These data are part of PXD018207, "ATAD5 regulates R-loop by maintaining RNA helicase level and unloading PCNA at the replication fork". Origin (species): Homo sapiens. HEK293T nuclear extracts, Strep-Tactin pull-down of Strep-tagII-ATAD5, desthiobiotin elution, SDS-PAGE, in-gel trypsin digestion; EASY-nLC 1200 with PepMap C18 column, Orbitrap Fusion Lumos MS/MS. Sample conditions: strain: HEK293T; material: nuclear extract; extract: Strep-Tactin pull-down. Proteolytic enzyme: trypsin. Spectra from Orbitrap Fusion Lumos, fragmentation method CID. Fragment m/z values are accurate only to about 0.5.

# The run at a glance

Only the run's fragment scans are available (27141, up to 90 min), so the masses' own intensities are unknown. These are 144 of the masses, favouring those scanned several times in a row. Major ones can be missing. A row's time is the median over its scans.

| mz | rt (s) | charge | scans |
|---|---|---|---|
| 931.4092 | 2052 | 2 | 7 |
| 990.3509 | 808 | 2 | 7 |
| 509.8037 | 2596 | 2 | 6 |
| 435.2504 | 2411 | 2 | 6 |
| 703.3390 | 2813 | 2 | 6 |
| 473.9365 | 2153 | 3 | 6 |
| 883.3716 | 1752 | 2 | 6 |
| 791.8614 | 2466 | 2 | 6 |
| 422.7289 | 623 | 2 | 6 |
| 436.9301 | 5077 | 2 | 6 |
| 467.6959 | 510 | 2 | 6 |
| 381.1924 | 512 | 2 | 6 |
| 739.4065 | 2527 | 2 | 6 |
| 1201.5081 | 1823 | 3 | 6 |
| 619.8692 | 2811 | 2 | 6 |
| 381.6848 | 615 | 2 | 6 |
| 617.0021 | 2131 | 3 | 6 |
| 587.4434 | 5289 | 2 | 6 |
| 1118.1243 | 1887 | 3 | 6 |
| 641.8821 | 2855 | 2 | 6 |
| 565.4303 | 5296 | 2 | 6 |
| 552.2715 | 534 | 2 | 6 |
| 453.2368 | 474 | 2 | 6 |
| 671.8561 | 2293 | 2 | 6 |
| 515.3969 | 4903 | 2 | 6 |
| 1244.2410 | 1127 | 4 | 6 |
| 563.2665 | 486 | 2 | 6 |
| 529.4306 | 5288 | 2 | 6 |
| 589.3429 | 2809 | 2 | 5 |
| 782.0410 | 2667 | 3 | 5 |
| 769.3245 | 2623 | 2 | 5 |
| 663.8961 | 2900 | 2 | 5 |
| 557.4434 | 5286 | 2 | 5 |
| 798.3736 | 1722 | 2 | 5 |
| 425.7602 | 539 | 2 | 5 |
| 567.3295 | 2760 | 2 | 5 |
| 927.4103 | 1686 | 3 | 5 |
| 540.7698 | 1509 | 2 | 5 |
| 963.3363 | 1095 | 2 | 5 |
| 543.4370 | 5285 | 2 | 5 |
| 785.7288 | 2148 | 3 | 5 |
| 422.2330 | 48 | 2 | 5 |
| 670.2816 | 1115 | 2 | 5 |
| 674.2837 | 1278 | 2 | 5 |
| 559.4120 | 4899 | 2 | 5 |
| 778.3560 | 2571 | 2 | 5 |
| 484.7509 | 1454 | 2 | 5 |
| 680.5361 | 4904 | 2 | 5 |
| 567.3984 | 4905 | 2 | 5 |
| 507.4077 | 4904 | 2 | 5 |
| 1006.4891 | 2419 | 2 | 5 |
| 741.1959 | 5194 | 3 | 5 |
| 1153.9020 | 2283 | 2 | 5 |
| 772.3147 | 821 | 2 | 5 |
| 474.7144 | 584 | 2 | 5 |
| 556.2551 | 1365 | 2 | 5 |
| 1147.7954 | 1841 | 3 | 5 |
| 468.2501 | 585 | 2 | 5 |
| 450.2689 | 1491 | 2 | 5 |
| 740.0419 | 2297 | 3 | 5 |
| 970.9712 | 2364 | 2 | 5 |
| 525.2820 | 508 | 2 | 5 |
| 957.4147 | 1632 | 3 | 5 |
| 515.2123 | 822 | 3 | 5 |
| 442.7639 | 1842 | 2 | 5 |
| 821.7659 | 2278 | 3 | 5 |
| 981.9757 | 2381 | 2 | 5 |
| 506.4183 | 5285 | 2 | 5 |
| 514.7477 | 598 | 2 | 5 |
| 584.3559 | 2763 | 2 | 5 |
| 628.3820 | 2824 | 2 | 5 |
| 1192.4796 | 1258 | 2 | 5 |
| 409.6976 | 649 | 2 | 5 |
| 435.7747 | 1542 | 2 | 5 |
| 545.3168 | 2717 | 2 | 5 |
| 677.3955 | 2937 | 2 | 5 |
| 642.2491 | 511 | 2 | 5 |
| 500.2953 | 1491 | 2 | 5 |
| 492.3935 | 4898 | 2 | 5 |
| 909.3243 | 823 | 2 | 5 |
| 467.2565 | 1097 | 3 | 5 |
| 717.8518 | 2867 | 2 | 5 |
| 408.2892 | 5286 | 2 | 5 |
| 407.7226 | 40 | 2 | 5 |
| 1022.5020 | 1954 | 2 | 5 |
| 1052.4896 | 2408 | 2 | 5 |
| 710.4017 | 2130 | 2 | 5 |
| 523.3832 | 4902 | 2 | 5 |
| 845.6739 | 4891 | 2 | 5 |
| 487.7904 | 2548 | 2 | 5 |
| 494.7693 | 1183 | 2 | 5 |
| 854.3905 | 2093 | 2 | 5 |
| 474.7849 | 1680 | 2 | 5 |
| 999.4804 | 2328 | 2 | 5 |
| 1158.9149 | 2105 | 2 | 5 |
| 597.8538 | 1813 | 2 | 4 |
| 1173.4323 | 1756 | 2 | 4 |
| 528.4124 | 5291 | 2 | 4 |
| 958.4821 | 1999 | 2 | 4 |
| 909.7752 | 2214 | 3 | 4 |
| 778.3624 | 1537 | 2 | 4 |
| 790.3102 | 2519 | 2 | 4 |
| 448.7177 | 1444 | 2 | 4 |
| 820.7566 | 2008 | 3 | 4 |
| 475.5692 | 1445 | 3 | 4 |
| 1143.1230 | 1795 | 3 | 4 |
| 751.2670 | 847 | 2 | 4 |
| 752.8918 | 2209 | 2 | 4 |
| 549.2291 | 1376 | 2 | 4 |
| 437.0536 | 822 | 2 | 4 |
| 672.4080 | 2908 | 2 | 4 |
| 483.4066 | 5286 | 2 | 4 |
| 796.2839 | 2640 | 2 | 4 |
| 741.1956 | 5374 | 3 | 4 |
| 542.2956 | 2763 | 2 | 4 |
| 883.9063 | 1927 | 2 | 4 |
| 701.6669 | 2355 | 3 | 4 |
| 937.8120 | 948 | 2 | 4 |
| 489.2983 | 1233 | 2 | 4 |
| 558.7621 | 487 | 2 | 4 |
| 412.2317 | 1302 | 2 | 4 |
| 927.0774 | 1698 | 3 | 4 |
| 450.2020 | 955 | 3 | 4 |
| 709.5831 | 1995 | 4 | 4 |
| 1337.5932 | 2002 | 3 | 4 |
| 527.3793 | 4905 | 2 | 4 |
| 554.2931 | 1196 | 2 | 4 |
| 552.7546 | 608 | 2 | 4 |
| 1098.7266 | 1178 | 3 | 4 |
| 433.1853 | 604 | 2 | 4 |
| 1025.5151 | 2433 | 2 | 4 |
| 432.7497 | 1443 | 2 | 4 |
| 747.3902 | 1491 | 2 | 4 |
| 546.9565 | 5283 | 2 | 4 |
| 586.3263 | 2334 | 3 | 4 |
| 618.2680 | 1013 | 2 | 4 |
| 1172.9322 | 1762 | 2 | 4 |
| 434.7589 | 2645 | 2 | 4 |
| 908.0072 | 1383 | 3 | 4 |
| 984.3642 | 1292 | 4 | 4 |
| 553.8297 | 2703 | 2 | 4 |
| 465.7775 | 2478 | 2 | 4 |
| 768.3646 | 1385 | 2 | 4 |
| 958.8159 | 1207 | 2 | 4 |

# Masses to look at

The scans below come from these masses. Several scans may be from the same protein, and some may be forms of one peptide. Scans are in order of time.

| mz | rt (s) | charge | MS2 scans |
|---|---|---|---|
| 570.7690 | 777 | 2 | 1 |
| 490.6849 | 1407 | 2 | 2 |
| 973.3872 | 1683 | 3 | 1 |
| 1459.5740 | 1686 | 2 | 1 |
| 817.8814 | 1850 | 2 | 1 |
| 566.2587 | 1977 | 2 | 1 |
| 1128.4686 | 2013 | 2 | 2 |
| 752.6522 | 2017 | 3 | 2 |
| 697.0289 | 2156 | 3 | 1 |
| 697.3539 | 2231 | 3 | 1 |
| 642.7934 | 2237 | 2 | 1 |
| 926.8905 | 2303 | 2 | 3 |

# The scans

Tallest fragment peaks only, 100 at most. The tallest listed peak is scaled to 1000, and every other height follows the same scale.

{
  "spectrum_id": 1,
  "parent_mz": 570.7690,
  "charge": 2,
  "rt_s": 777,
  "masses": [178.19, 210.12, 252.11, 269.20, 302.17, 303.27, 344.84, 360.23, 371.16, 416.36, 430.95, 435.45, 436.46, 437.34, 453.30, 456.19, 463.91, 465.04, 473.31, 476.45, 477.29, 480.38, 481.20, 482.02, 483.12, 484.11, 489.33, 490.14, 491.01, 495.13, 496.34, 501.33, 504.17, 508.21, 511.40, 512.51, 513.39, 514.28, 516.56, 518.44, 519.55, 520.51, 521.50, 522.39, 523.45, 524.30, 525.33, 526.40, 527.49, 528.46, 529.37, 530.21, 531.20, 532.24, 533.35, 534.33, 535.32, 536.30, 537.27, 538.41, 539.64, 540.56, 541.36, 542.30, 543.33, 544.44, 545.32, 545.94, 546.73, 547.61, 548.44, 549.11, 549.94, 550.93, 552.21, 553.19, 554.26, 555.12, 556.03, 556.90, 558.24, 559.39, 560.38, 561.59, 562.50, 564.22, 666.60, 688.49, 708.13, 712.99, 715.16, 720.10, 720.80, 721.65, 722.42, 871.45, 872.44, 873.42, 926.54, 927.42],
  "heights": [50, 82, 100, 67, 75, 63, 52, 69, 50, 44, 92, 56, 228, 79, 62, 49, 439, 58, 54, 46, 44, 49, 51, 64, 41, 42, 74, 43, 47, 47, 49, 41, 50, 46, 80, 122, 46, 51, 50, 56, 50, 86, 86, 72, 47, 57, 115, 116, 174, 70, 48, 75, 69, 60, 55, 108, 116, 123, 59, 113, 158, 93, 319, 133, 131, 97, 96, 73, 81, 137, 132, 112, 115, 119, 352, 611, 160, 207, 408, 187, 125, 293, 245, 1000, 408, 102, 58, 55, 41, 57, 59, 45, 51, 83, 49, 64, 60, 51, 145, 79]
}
Interpretation: TLC[Trioxidation]SKAENAR (85%)
Fragment assignments:
- y3, 360.23
- b4, 453.30
- y8++, 463.91
- y4, 489.33
- y9++, 520.51
- p-H2O++, 561.59
- b5-NH3, 564.22
- y6, 688.49
- y8, 926.54
- y8 M+1, 927.42

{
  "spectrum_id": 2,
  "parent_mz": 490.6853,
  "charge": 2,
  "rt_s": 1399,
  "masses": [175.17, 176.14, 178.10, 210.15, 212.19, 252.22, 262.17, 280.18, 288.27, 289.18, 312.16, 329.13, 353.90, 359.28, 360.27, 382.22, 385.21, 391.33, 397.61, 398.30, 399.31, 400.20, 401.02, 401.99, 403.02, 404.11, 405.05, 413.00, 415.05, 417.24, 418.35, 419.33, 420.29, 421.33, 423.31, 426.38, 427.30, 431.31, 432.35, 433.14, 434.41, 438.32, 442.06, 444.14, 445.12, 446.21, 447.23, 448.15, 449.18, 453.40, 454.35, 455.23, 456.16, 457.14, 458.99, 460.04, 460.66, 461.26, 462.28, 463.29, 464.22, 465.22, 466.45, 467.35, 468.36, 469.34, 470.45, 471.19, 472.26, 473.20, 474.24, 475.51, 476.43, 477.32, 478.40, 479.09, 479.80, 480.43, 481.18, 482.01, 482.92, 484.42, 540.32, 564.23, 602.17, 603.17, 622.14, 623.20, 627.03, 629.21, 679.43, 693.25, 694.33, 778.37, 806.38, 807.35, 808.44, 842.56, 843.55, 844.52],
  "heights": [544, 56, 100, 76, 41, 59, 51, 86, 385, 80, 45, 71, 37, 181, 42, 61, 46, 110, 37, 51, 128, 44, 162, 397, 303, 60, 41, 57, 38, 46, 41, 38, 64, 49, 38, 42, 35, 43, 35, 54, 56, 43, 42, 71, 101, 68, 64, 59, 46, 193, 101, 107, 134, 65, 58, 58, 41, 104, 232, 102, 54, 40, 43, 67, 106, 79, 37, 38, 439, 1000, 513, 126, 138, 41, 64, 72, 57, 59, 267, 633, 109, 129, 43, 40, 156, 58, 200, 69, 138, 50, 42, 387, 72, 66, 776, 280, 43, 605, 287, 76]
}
Interpretation: M[Oxidation]YC[Trioxidation]C[Carbamidomethyl]ALR (85%)
Fragment assignments:
- y1, 175.17
- y2, 288.27
- y3, 359.28
- y3 M+1, 360.27
- b3-H2O, 444.14
- b3, 462.28
- p-H2O++, 482.01
- b4, 622.14
- b4 M+1, 623.20
- b5, 693.25
- b5 M+1, 694.33
- b6, 806.38
- b6 M+1, 807.35

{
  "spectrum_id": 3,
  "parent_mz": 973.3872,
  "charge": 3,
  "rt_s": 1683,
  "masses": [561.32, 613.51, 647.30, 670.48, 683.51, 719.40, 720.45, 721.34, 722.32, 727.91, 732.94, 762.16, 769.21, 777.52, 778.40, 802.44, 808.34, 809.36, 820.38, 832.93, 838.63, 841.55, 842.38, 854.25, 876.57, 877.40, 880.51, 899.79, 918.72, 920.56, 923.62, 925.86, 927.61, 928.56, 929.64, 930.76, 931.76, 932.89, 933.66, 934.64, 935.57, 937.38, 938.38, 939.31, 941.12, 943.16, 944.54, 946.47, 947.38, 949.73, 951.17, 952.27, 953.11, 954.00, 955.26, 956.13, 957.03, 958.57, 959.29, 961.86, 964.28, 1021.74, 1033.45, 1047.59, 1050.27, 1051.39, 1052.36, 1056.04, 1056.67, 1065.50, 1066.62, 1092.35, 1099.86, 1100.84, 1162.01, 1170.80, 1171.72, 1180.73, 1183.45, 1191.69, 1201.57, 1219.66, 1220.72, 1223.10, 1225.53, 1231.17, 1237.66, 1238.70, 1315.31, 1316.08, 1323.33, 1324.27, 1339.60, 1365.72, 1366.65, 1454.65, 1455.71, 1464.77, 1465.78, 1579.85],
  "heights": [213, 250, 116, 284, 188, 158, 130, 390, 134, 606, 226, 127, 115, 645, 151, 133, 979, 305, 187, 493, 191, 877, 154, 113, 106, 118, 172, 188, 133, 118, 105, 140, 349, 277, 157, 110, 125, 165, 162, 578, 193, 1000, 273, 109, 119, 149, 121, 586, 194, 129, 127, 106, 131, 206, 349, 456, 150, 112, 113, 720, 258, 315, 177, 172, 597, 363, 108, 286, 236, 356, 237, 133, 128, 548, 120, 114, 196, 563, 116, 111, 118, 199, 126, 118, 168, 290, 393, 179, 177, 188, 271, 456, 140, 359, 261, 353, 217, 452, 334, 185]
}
Interpretation: VSSPSTC[Carbamidomethyl]TGSSWQVDNC[Carbamidomethyl]QESC[Carbamidomethyl]C[Carbamidomethyl]EPR (99%)
Fragment assignments:
- y4, 561.32
- y10++, 670.48
- b13++, 683.51
- b7, 719.40
- y5, 721.34
- y5 M+1, 722.32
- y11++, 727.91
- b14++, 732.94
- y12++, 777.52
- b8-H2O, 802.44
- y6, 808.34
- y6 M+1, 809.36
- b8, 820.38
- y13++, 841.55
- b9, 877.40
- b17++, 927.61
- y14++, 934.64
- y7, 937.38
- y7 M+1, 938.38
- b10-H2O, 946.47
- b10-H2O M+1, 947.38
- y16++, 1021.74
- b11-H2O, 1033.45
- y17++, 1050.27
- b19++, 1056.04
- y8, 1065.50
- y8 M+1, 1066.62
- y18++, 1100.84
- y19++, 1180.73
- y9, 1225.53
- y20++, 1231.17
- b12, 1237.66
- b12 M+1, 1238.70
- y22++, 1323.33
- b23++, 1324.27
- y10, 1339.60
- b13, 1365.72
- y11, 1454.65
- y11 M+1, 1455.71
- b14, 1464.77
- b14 M+1, 1465.78
- b15, 1579.85

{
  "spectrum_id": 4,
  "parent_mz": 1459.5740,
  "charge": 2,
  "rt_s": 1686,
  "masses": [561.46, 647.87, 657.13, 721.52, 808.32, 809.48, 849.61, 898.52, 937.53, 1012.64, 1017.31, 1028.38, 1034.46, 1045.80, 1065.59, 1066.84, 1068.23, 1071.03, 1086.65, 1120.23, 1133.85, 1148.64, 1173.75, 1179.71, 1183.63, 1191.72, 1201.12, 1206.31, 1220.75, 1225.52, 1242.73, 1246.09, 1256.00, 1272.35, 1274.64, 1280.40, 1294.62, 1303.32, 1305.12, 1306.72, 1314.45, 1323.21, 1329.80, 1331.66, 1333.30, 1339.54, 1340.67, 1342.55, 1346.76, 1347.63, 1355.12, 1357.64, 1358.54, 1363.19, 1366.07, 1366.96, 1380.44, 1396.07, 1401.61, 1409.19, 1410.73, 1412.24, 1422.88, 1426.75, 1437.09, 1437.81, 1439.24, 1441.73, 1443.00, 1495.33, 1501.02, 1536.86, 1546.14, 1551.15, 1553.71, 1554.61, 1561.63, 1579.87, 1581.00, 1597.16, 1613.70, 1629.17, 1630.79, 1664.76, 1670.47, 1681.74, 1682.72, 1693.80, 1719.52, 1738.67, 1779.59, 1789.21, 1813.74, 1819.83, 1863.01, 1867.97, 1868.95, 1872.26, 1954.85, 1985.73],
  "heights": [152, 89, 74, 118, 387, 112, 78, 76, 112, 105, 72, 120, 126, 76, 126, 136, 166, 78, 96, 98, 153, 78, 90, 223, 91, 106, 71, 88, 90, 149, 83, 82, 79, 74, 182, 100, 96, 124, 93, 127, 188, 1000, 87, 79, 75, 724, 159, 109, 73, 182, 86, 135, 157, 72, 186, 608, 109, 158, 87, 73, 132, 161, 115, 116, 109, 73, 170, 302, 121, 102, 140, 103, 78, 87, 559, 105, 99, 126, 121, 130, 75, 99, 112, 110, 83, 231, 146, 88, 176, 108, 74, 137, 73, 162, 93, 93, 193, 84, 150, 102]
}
The same neutral mass as scan 3, in a different charge state and at about the same time. The peaks in common include that scan's b15, y4, y6, y7, y8, y9, y10 and y22++.
Interpretation: VSSPSTC[Carbamidomethyl]TGSSWQVDNC[Carbamidomethyl]QESC[Carbamidomethyl]C[Carbamidomethyl]EPR (99%)
Fragment assignments:
- y4, 561.46
- y6, 808.32
- y6 M+1, 809.48
- a9, 849.61
- y7, 937.53
- y8, 1065.59
- y9, 1225.52
- y21++, 1274.64
- y22++, 1323.21
- y10, 1339.54
- y10 M+1, 1340.67
- b13-H2O, 1347.63
- y23++, 1366.96
- y12, 1553.71
- y12 M+1, 1554.61
- b15, 1579.87
- b15 M+1, 1581.00
- y13, 1681.74
- y13 M+1, 1682.72
- b16, 1693.80
- y15, 1954.85

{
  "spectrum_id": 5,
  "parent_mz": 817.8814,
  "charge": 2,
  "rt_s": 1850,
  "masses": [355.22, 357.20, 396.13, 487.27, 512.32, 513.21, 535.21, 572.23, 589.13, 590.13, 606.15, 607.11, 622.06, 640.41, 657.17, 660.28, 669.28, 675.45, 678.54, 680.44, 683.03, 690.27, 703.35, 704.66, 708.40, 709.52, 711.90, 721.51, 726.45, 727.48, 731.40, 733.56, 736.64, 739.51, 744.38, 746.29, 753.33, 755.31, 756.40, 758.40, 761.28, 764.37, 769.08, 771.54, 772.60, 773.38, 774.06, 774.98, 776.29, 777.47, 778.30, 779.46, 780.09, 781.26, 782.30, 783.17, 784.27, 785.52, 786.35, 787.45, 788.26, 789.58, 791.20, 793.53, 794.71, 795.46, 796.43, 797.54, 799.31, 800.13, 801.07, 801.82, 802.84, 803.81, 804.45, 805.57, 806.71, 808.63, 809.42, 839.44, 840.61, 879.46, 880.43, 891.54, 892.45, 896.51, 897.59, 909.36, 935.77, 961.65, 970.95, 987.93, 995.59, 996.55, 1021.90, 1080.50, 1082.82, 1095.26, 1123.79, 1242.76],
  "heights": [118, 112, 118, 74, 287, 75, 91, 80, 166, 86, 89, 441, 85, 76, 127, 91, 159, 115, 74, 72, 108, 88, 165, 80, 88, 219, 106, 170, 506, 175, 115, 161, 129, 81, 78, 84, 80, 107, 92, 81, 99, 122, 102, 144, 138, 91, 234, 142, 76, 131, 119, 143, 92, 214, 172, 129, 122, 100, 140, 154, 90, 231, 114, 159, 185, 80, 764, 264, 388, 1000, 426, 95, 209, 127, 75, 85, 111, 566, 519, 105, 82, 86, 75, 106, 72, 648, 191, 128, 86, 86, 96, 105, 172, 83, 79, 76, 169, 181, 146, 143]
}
Interpretation: SFSAC[Carbamidomethyl]SVGLGR[Deamidated]SSYR (90%)
Fragment assignments:
- y4, 512.32
- y4 M+1, 513.21
- b5-H2O, 535.21
- y11++, 622.06
- b6, 640.41
- y5, 669.28
- y6-H2O, 708.40
- y6, 726.45
- y6 M+1, 727.48
- b8, 796.43
- b8 M+1, 797.54
- p-H2O++, 808.63
- y7, 839.44
- y8-NH3, 879.46
- y8, 896.51
- y8 M+1, 897.59
- y9, 995.59
- y9 M+1, 996.55
- y11, 1242.76

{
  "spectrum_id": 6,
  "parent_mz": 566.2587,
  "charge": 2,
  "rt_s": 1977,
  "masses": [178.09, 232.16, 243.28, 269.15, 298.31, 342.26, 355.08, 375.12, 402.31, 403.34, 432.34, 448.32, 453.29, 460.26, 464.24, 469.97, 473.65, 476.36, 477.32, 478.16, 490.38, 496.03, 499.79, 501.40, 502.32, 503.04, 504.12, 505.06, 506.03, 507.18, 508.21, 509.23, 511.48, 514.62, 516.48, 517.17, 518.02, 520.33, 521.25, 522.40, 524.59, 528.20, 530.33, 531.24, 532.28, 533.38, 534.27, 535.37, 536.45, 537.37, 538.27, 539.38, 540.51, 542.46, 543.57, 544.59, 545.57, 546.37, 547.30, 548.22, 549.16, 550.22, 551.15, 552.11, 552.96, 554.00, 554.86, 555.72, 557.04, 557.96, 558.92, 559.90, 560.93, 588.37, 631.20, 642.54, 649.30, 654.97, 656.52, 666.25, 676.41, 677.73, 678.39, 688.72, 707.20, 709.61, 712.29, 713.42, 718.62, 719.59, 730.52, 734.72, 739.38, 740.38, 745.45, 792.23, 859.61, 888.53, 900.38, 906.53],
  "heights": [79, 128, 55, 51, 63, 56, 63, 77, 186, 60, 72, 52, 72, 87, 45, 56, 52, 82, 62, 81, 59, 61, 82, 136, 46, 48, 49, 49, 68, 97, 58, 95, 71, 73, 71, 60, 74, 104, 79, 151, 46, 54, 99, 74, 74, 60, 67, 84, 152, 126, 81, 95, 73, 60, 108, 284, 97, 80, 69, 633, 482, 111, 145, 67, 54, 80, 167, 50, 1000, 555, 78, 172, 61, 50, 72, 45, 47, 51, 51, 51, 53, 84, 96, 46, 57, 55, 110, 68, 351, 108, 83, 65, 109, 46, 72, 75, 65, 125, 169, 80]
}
Interpretation: SFSAC[Trioxidation]SVGLGR (90%)
Fragment assignments:
- y2, 232.16
- b4-H2O, 375.12
- y4, 402.31
- y4 M+1, 403.34
- y5, 501.40
- y5 M+1, 502.32
- p-H2O++, 557.04
- y6, 588.37
- b6, 631.20
- b7-H2O, 712.29
- y7, 739.38
- y7 M+1, 740.38
- b9, 900.38

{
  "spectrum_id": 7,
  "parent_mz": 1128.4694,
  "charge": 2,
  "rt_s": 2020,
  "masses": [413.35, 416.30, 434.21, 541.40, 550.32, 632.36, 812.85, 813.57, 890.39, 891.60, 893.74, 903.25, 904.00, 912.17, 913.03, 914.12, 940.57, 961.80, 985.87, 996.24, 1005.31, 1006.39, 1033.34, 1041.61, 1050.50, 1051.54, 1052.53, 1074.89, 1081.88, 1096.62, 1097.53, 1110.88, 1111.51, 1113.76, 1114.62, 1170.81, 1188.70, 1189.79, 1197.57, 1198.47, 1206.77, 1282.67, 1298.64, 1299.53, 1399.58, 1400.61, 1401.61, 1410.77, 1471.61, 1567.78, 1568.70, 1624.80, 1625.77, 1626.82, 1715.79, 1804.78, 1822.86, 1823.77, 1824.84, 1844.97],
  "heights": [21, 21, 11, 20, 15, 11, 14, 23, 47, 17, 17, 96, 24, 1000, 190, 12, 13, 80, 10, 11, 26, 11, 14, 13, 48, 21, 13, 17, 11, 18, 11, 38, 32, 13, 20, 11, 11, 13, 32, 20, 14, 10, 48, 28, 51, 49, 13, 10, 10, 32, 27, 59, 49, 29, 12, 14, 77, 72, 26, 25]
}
Interpretation: SC[Carbamidomethyl]SVPTGPATTFC[Carbamidomethyl]SFDKSC[Trioxidation]R (80%)
Fragment assignments:
- y3, 413.35
- b4-H2O, 416.30
- y7, 890.39
- y16-H2O++, 903.25
- y16++, 912.17
- y17++, 961.80
- y18++, 1005.31
- y8, 1050.50
- y8 M+1, 1051.54
- y9, 1197.57
- y9 M+1, 1198.47
- y10, 1298.64
- y10 M+1, 1299.53
- y11, 1399.58
- y11 M+1, 1400.61
- y13, 1567.78
- y13 M+1, 1568.70
- y14, 1624.80
- y14 M+1, 1625.77
- b16, 1715.79
- y16, 1822.86
- y16 M+1, 1823.77

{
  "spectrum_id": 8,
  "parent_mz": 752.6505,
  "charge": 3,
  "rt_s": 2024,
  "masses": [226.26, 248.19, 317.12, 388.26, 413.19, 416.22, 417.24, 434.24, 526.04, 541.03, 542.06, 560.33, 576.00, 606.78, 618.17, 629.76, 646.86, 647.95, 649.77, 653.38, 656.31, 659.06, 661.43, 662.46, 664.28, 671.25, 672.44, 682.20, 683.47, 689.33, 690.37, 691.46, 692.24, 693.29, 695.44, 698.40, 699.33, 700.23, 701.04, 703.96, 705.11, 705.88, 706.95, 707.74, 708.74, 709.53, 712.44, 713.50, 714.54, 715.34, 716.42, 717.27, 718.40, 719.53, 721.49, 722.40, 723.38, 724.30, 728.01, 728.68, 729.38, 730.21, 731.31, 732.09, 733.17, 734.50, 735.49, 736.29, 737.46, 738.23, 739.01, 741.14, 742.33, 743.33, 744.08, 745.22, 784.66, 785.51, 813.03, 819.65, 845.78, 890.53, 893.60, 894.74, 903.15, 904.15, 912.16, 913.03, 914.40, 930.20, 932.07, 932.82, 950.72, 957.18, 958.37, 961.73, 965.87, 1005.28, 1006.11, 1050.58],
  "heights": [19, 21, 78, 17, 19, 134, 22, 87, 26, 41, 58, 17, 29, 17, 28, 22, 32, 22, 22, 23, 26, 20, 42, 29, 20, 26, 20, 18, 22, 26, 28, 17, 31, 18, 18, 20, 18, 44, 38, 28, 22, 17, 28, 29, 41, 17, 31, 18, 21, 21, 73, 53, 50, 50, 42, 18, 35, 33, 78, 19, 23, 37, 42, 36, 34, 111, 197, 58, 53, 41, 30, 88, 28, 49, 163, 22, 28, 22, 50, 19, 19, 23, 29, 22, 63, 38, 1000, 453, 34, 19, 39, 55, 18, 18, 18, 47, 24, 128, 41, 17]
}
Interpretation: SC[Carbamidomethyl]SVPTGPATTFC[Carbamidomethyl]SFDKSC[Trioxidation]R (85%)
Fragment assignments:
- b2, 248.19
- b4-H2O, 416.22
- b4-H2O M+1, 417.24
- b4, 434.24
- y5, 656.31
- b7, 689.33
- y12++, 735.49
- y16++, 912.16
- y18++, 1005.28

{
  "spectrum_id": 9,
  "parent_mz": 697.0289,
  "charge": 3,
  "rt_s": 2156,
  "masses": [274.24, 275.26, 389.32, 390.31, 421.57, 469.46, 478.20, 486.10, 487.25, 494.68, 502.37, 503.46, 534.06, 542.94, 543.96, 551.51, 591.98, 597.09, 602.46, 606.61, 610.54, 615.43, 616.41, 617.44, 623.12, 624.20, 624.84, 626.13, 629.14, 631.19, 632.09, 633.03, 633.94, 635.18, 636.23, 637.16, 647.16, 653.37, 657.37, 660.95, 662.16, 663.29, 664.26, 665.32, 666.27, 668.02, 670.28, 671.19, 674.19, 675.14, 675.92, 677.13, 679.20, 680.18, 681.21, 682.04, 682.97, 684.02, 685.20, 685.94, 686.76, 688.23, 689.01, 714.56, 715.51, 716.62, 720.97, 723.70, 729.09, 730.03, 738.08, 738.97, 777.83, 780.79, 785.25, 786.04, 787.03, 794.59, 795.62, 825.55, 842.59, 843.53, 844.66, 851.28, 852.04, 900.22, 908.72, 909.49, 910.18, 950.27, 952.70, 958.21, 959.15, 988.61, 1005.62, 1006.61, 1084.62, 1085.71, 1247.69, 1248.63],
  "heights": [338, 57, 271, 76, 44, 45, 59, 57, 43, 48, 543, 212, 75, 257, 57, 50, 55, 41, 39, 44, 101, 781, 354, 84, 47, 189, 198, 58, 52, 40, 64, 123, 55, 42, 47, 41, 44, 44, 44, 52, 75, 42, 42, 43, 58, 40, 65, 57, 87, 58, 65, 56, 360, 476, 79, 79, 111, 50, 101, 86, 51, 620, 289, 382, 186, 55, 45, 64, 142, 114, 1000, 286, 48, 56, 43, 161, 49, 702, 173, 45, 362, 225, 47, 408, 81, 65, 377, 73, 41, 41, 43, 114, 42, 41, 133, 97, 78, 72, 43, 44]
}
Interpretation: ADLERQNQEYQVLLDVR (99%)
Fragment assignments:
- y2, 274.24
- y3, 389.32
- y3 M+1, 390.31
- y4, 502.37
- b9++, 542.94
- y5, 615.43
- y5 M+1, 616.41
- b10++, 624.20
- y10++, 632.09
- b11++, 688.23
- y6, 714.56
- y6 M+1, 715.51
- b12-H2O++, 729.09
- b12++, 738.08
- b13++, 794.59
- y7-NH3, 825.55
- y7, 842.59
- y7 M+1, 843.53
- b14++, 851.28
- b15++, 908.72
- b16++, 958.21
- y8, 1005.62
- y8 M+1, 1006.61
- b9, 1084.62
- b10, 1247.69

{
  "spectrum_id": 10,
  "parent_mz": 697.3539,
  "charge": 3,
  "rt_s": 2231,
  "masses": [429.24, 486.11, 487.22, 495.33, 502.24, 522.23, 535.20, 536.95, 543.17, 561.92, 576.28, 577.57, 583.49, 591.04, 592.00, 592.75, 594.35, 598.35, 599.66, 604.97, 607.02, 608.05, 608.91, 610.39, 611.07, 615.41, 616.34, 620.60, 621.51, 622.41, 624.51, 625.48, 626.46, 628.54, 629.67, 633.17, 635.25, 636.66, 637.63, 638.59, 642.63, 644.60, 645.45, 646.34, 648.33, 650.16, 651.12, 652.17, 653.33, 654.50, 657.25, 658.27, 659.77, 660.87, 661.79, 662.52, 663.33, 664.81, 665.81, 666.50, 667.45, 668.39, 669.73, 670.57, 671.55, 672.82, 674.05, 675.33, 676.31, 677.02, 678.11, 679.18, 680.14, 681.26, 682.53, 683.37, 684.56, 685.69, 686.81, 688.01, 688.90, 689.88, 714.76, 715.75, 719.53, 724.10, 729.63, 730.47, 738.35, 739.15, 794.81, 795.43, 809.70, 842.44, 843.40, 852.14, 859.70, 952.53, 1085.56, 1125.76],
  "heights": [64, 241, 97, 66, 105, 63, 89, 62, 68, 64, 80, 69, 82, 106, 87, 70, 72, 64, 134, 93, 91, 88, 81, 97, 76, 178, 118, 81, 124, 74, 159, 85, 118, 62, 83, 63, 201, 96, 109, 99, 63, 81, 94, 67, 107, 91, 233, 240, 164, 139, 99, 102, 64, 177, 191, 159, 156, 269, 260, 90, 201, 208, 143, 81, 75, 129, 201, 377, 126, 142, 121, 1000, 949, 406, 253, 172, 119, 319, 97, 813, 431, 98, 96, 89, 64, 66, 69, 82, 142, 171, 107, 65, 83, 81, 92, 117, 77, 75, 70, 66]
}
Interpretation: none found

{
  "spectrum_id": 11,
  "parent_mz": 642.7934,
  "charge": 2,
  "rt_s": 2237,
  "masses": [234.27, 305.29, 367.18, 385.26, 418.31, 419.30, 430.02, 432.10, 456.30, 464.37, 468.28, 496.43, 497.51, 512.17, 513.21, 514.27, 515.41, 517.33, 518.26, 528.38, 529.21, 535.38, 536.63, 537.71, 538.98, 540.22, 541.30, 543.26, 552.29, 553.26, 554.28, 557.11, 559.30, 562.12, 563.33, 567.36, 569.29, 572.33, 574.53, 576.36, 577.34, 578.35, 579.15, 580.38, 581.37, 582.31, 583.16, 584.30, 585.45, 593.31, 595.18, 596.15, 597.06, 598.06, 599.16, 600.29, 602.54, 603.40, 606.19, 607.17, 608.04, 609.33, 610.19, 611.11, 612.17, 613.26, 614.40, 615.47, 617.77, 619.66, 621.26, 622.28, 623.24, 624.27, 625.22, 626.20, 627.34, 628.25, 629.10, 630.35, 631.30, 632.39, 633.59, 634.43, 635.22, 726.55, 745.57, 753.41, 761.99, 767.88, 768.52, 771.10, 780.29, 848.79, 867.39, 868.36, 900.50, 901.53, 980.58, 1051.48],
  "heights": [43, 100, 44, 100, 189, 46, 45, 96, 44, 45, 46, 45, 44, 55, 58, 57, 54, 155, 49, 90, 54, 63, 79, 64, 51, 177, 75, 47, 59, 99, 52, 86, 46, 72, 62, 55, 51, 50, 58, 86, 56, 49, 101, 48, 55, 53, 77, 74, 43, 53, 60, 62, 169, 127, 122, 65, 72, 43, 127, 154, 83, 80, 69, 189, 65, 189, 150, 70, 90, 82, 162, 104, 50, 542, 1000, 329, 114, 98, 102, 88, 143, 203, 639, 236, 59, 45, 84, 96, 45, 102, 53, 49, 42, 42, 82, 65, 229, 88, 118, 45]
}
Interpretation: IC[Carbamidomethyl]C[Trioxidation]DLDVLASK (85%)
Fragment assignments:
- y2, 234.27
- y3, 305.29
- y4, 418.31
- y4 M+1, 419.30
- a4, 512.17
- y5, 517.33
- y5 M+1, 518.26
- b4, 540.22
- b4 M+1, 541.30
- a5, 625.22
- y6, 632.39
- p-H2O++, 633.59
- y7, 745.57
- b7, 867.39
- b8, 980.58
- b9, 1051.48

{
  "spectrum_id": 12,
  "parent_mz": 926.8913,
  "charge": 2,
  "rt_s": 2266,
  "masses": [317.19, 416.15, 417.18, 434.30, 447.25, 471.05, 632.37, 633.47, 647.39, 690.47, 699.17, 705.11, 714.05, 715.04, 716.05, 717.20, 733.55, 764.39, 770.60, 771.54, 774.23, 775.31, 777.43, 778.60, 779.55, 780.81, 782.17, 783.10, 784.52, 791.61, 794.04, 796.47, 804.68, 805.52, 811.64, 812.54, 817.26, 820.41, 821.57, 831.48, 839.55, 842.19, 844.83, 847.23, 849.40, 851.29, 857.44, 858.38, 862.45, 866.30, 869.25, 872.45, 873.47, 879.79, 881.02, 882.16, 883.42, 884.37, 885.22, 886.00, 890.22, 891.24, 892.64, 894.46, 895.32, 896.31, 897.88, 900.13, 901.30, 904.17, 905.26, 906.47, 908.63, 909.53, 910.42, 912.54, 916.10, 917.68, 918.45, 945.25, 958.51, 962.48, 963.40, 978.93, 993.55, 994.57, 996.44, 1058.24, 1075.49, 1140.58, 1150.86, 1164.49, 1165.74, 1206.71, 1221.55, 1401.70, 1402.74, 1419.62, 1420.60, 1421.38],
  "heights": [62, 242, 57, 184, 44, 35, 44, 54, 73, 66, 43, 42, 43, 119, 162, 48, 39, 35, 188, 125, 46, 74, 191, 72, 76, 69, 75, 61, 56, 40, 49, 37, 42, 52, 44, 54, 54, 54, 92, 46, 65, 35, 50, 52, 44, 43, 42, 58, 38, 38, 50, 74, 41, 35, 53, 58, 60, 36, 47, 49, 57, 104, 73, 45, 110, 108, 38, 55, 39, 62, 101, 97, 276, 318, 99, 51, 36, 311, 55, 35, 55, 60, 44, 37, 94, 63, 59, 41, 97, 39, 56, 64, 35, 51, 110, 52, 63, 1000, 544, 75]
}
Interpretation: SC[Carbamidomethyl]SVPTGPATTFC[Trioxidation]SFDK (85%)
Fragment assignments:
- b3-H2O, 317.19
- b4-H2O, 416.15
- b4-H2O M+1, 417.18
- b4, 434.30
- b6, 632.37
- y5, 647.39
- y6-NH3, 777.43
- y6-NH3 M+1, 778.60
- b9, 857.44
- y7, 895.32
- p-H2O++, 917.68
- b10, 958.51
- y8, 996.44
- y10, 1164.49
- b12, 1206.71
- y11, 1221.55
- y13-H2O, 1401.70
- y13, 1419.62
- y13 M+1, 1420.60

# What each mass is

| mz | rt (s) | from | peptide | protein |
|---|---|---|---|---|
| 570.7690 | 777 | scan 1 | TLC[Trioxidation]SKAENAR | KRT35 (or a close relative), a contaminant |
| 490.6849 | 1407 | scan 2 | M[Oxidation]YC[Trioxidation]C[Carbamidomethyl]ALR | KRTAP3-1 (or a close relative), a contaminant |
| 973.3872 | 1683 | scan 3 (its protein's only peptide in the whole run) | VSSPSTC[Carbamidomethyl]TGSSWQVDNC[Carbamidomethyl]QESC[Carbamidomethyl]C[Carbamidomethyl]EPR | KRTAP10-8 (or a close relative), a contaminant (rests on one peptide) |
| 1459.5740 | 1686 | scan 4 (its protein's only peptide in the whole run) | VSSPSTC[Carbamidomethyl]TGSSWQVDNC[Carbamidomethyl]QESC[Carbamidomethyl]C[Carbamidomethyl]EPR | KRTAP10-8 (or a close relative), a contaminant (rests on one peptide) |
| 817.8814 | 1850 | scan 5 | SFSAC[Carbamidomethyl]SVGLGR[Deamidated]SSYR | KRT35 (or a close relative), a contaminant |
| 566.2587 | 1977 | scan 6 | SFSAC[Trioxidation]SVGLGR | KRT35 (or a close relative), a contaminant |
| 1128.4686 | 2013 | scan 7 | SC[Carbamidomethyl]SVPTGPATTFC[Carbamidomethyl]SFDKSC[Trioxidation]R (uncertain) | KRTAP3-1 (or a close relative), a contaminant, if the peptide is right |
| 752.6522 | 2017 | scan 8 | SC[Carbamidomethyl]SVPTGPATTFC[Carbamidomethyl]SFDKSC[Trioxidation]R | KRTAP3-1 (or a close relative), a contaminant |
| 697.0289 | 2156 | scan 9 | ADLERQNQEYQVLLDVR | KRT35 (or a close relative), a contaminant |
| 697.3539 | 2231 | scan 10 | not assigned | - |
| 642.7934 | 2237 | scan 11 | IC[Carbamidomethyl]C[Trioxidation]DLDVLASK | PCCB |
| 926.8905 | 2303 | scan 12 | SC[Carbamidomethyl]SVPTGPATTFC[Trioxidation]SFDK | KRTAP3-1 (or a close relative), a contaminant |

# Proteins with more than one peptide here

- Scans 1, 5, 6 and 9: 4 peptides of Keratin, type I cuticular Ha5 (KRT35, Q92764), a common contaminant. These scans cover residues 48-62, 158-167 and 371-387 of its 455 residues. 1 of the peptides could also come from a close relative.
- Scans 2, 8 and 12: 3 peptides of Keratin-associated protein 3-1 (KRTAP3-1, Q9BYR8), a common contaminant. These scans cover residues 1-27 of its 98 residues. Scan 7 may belong here too.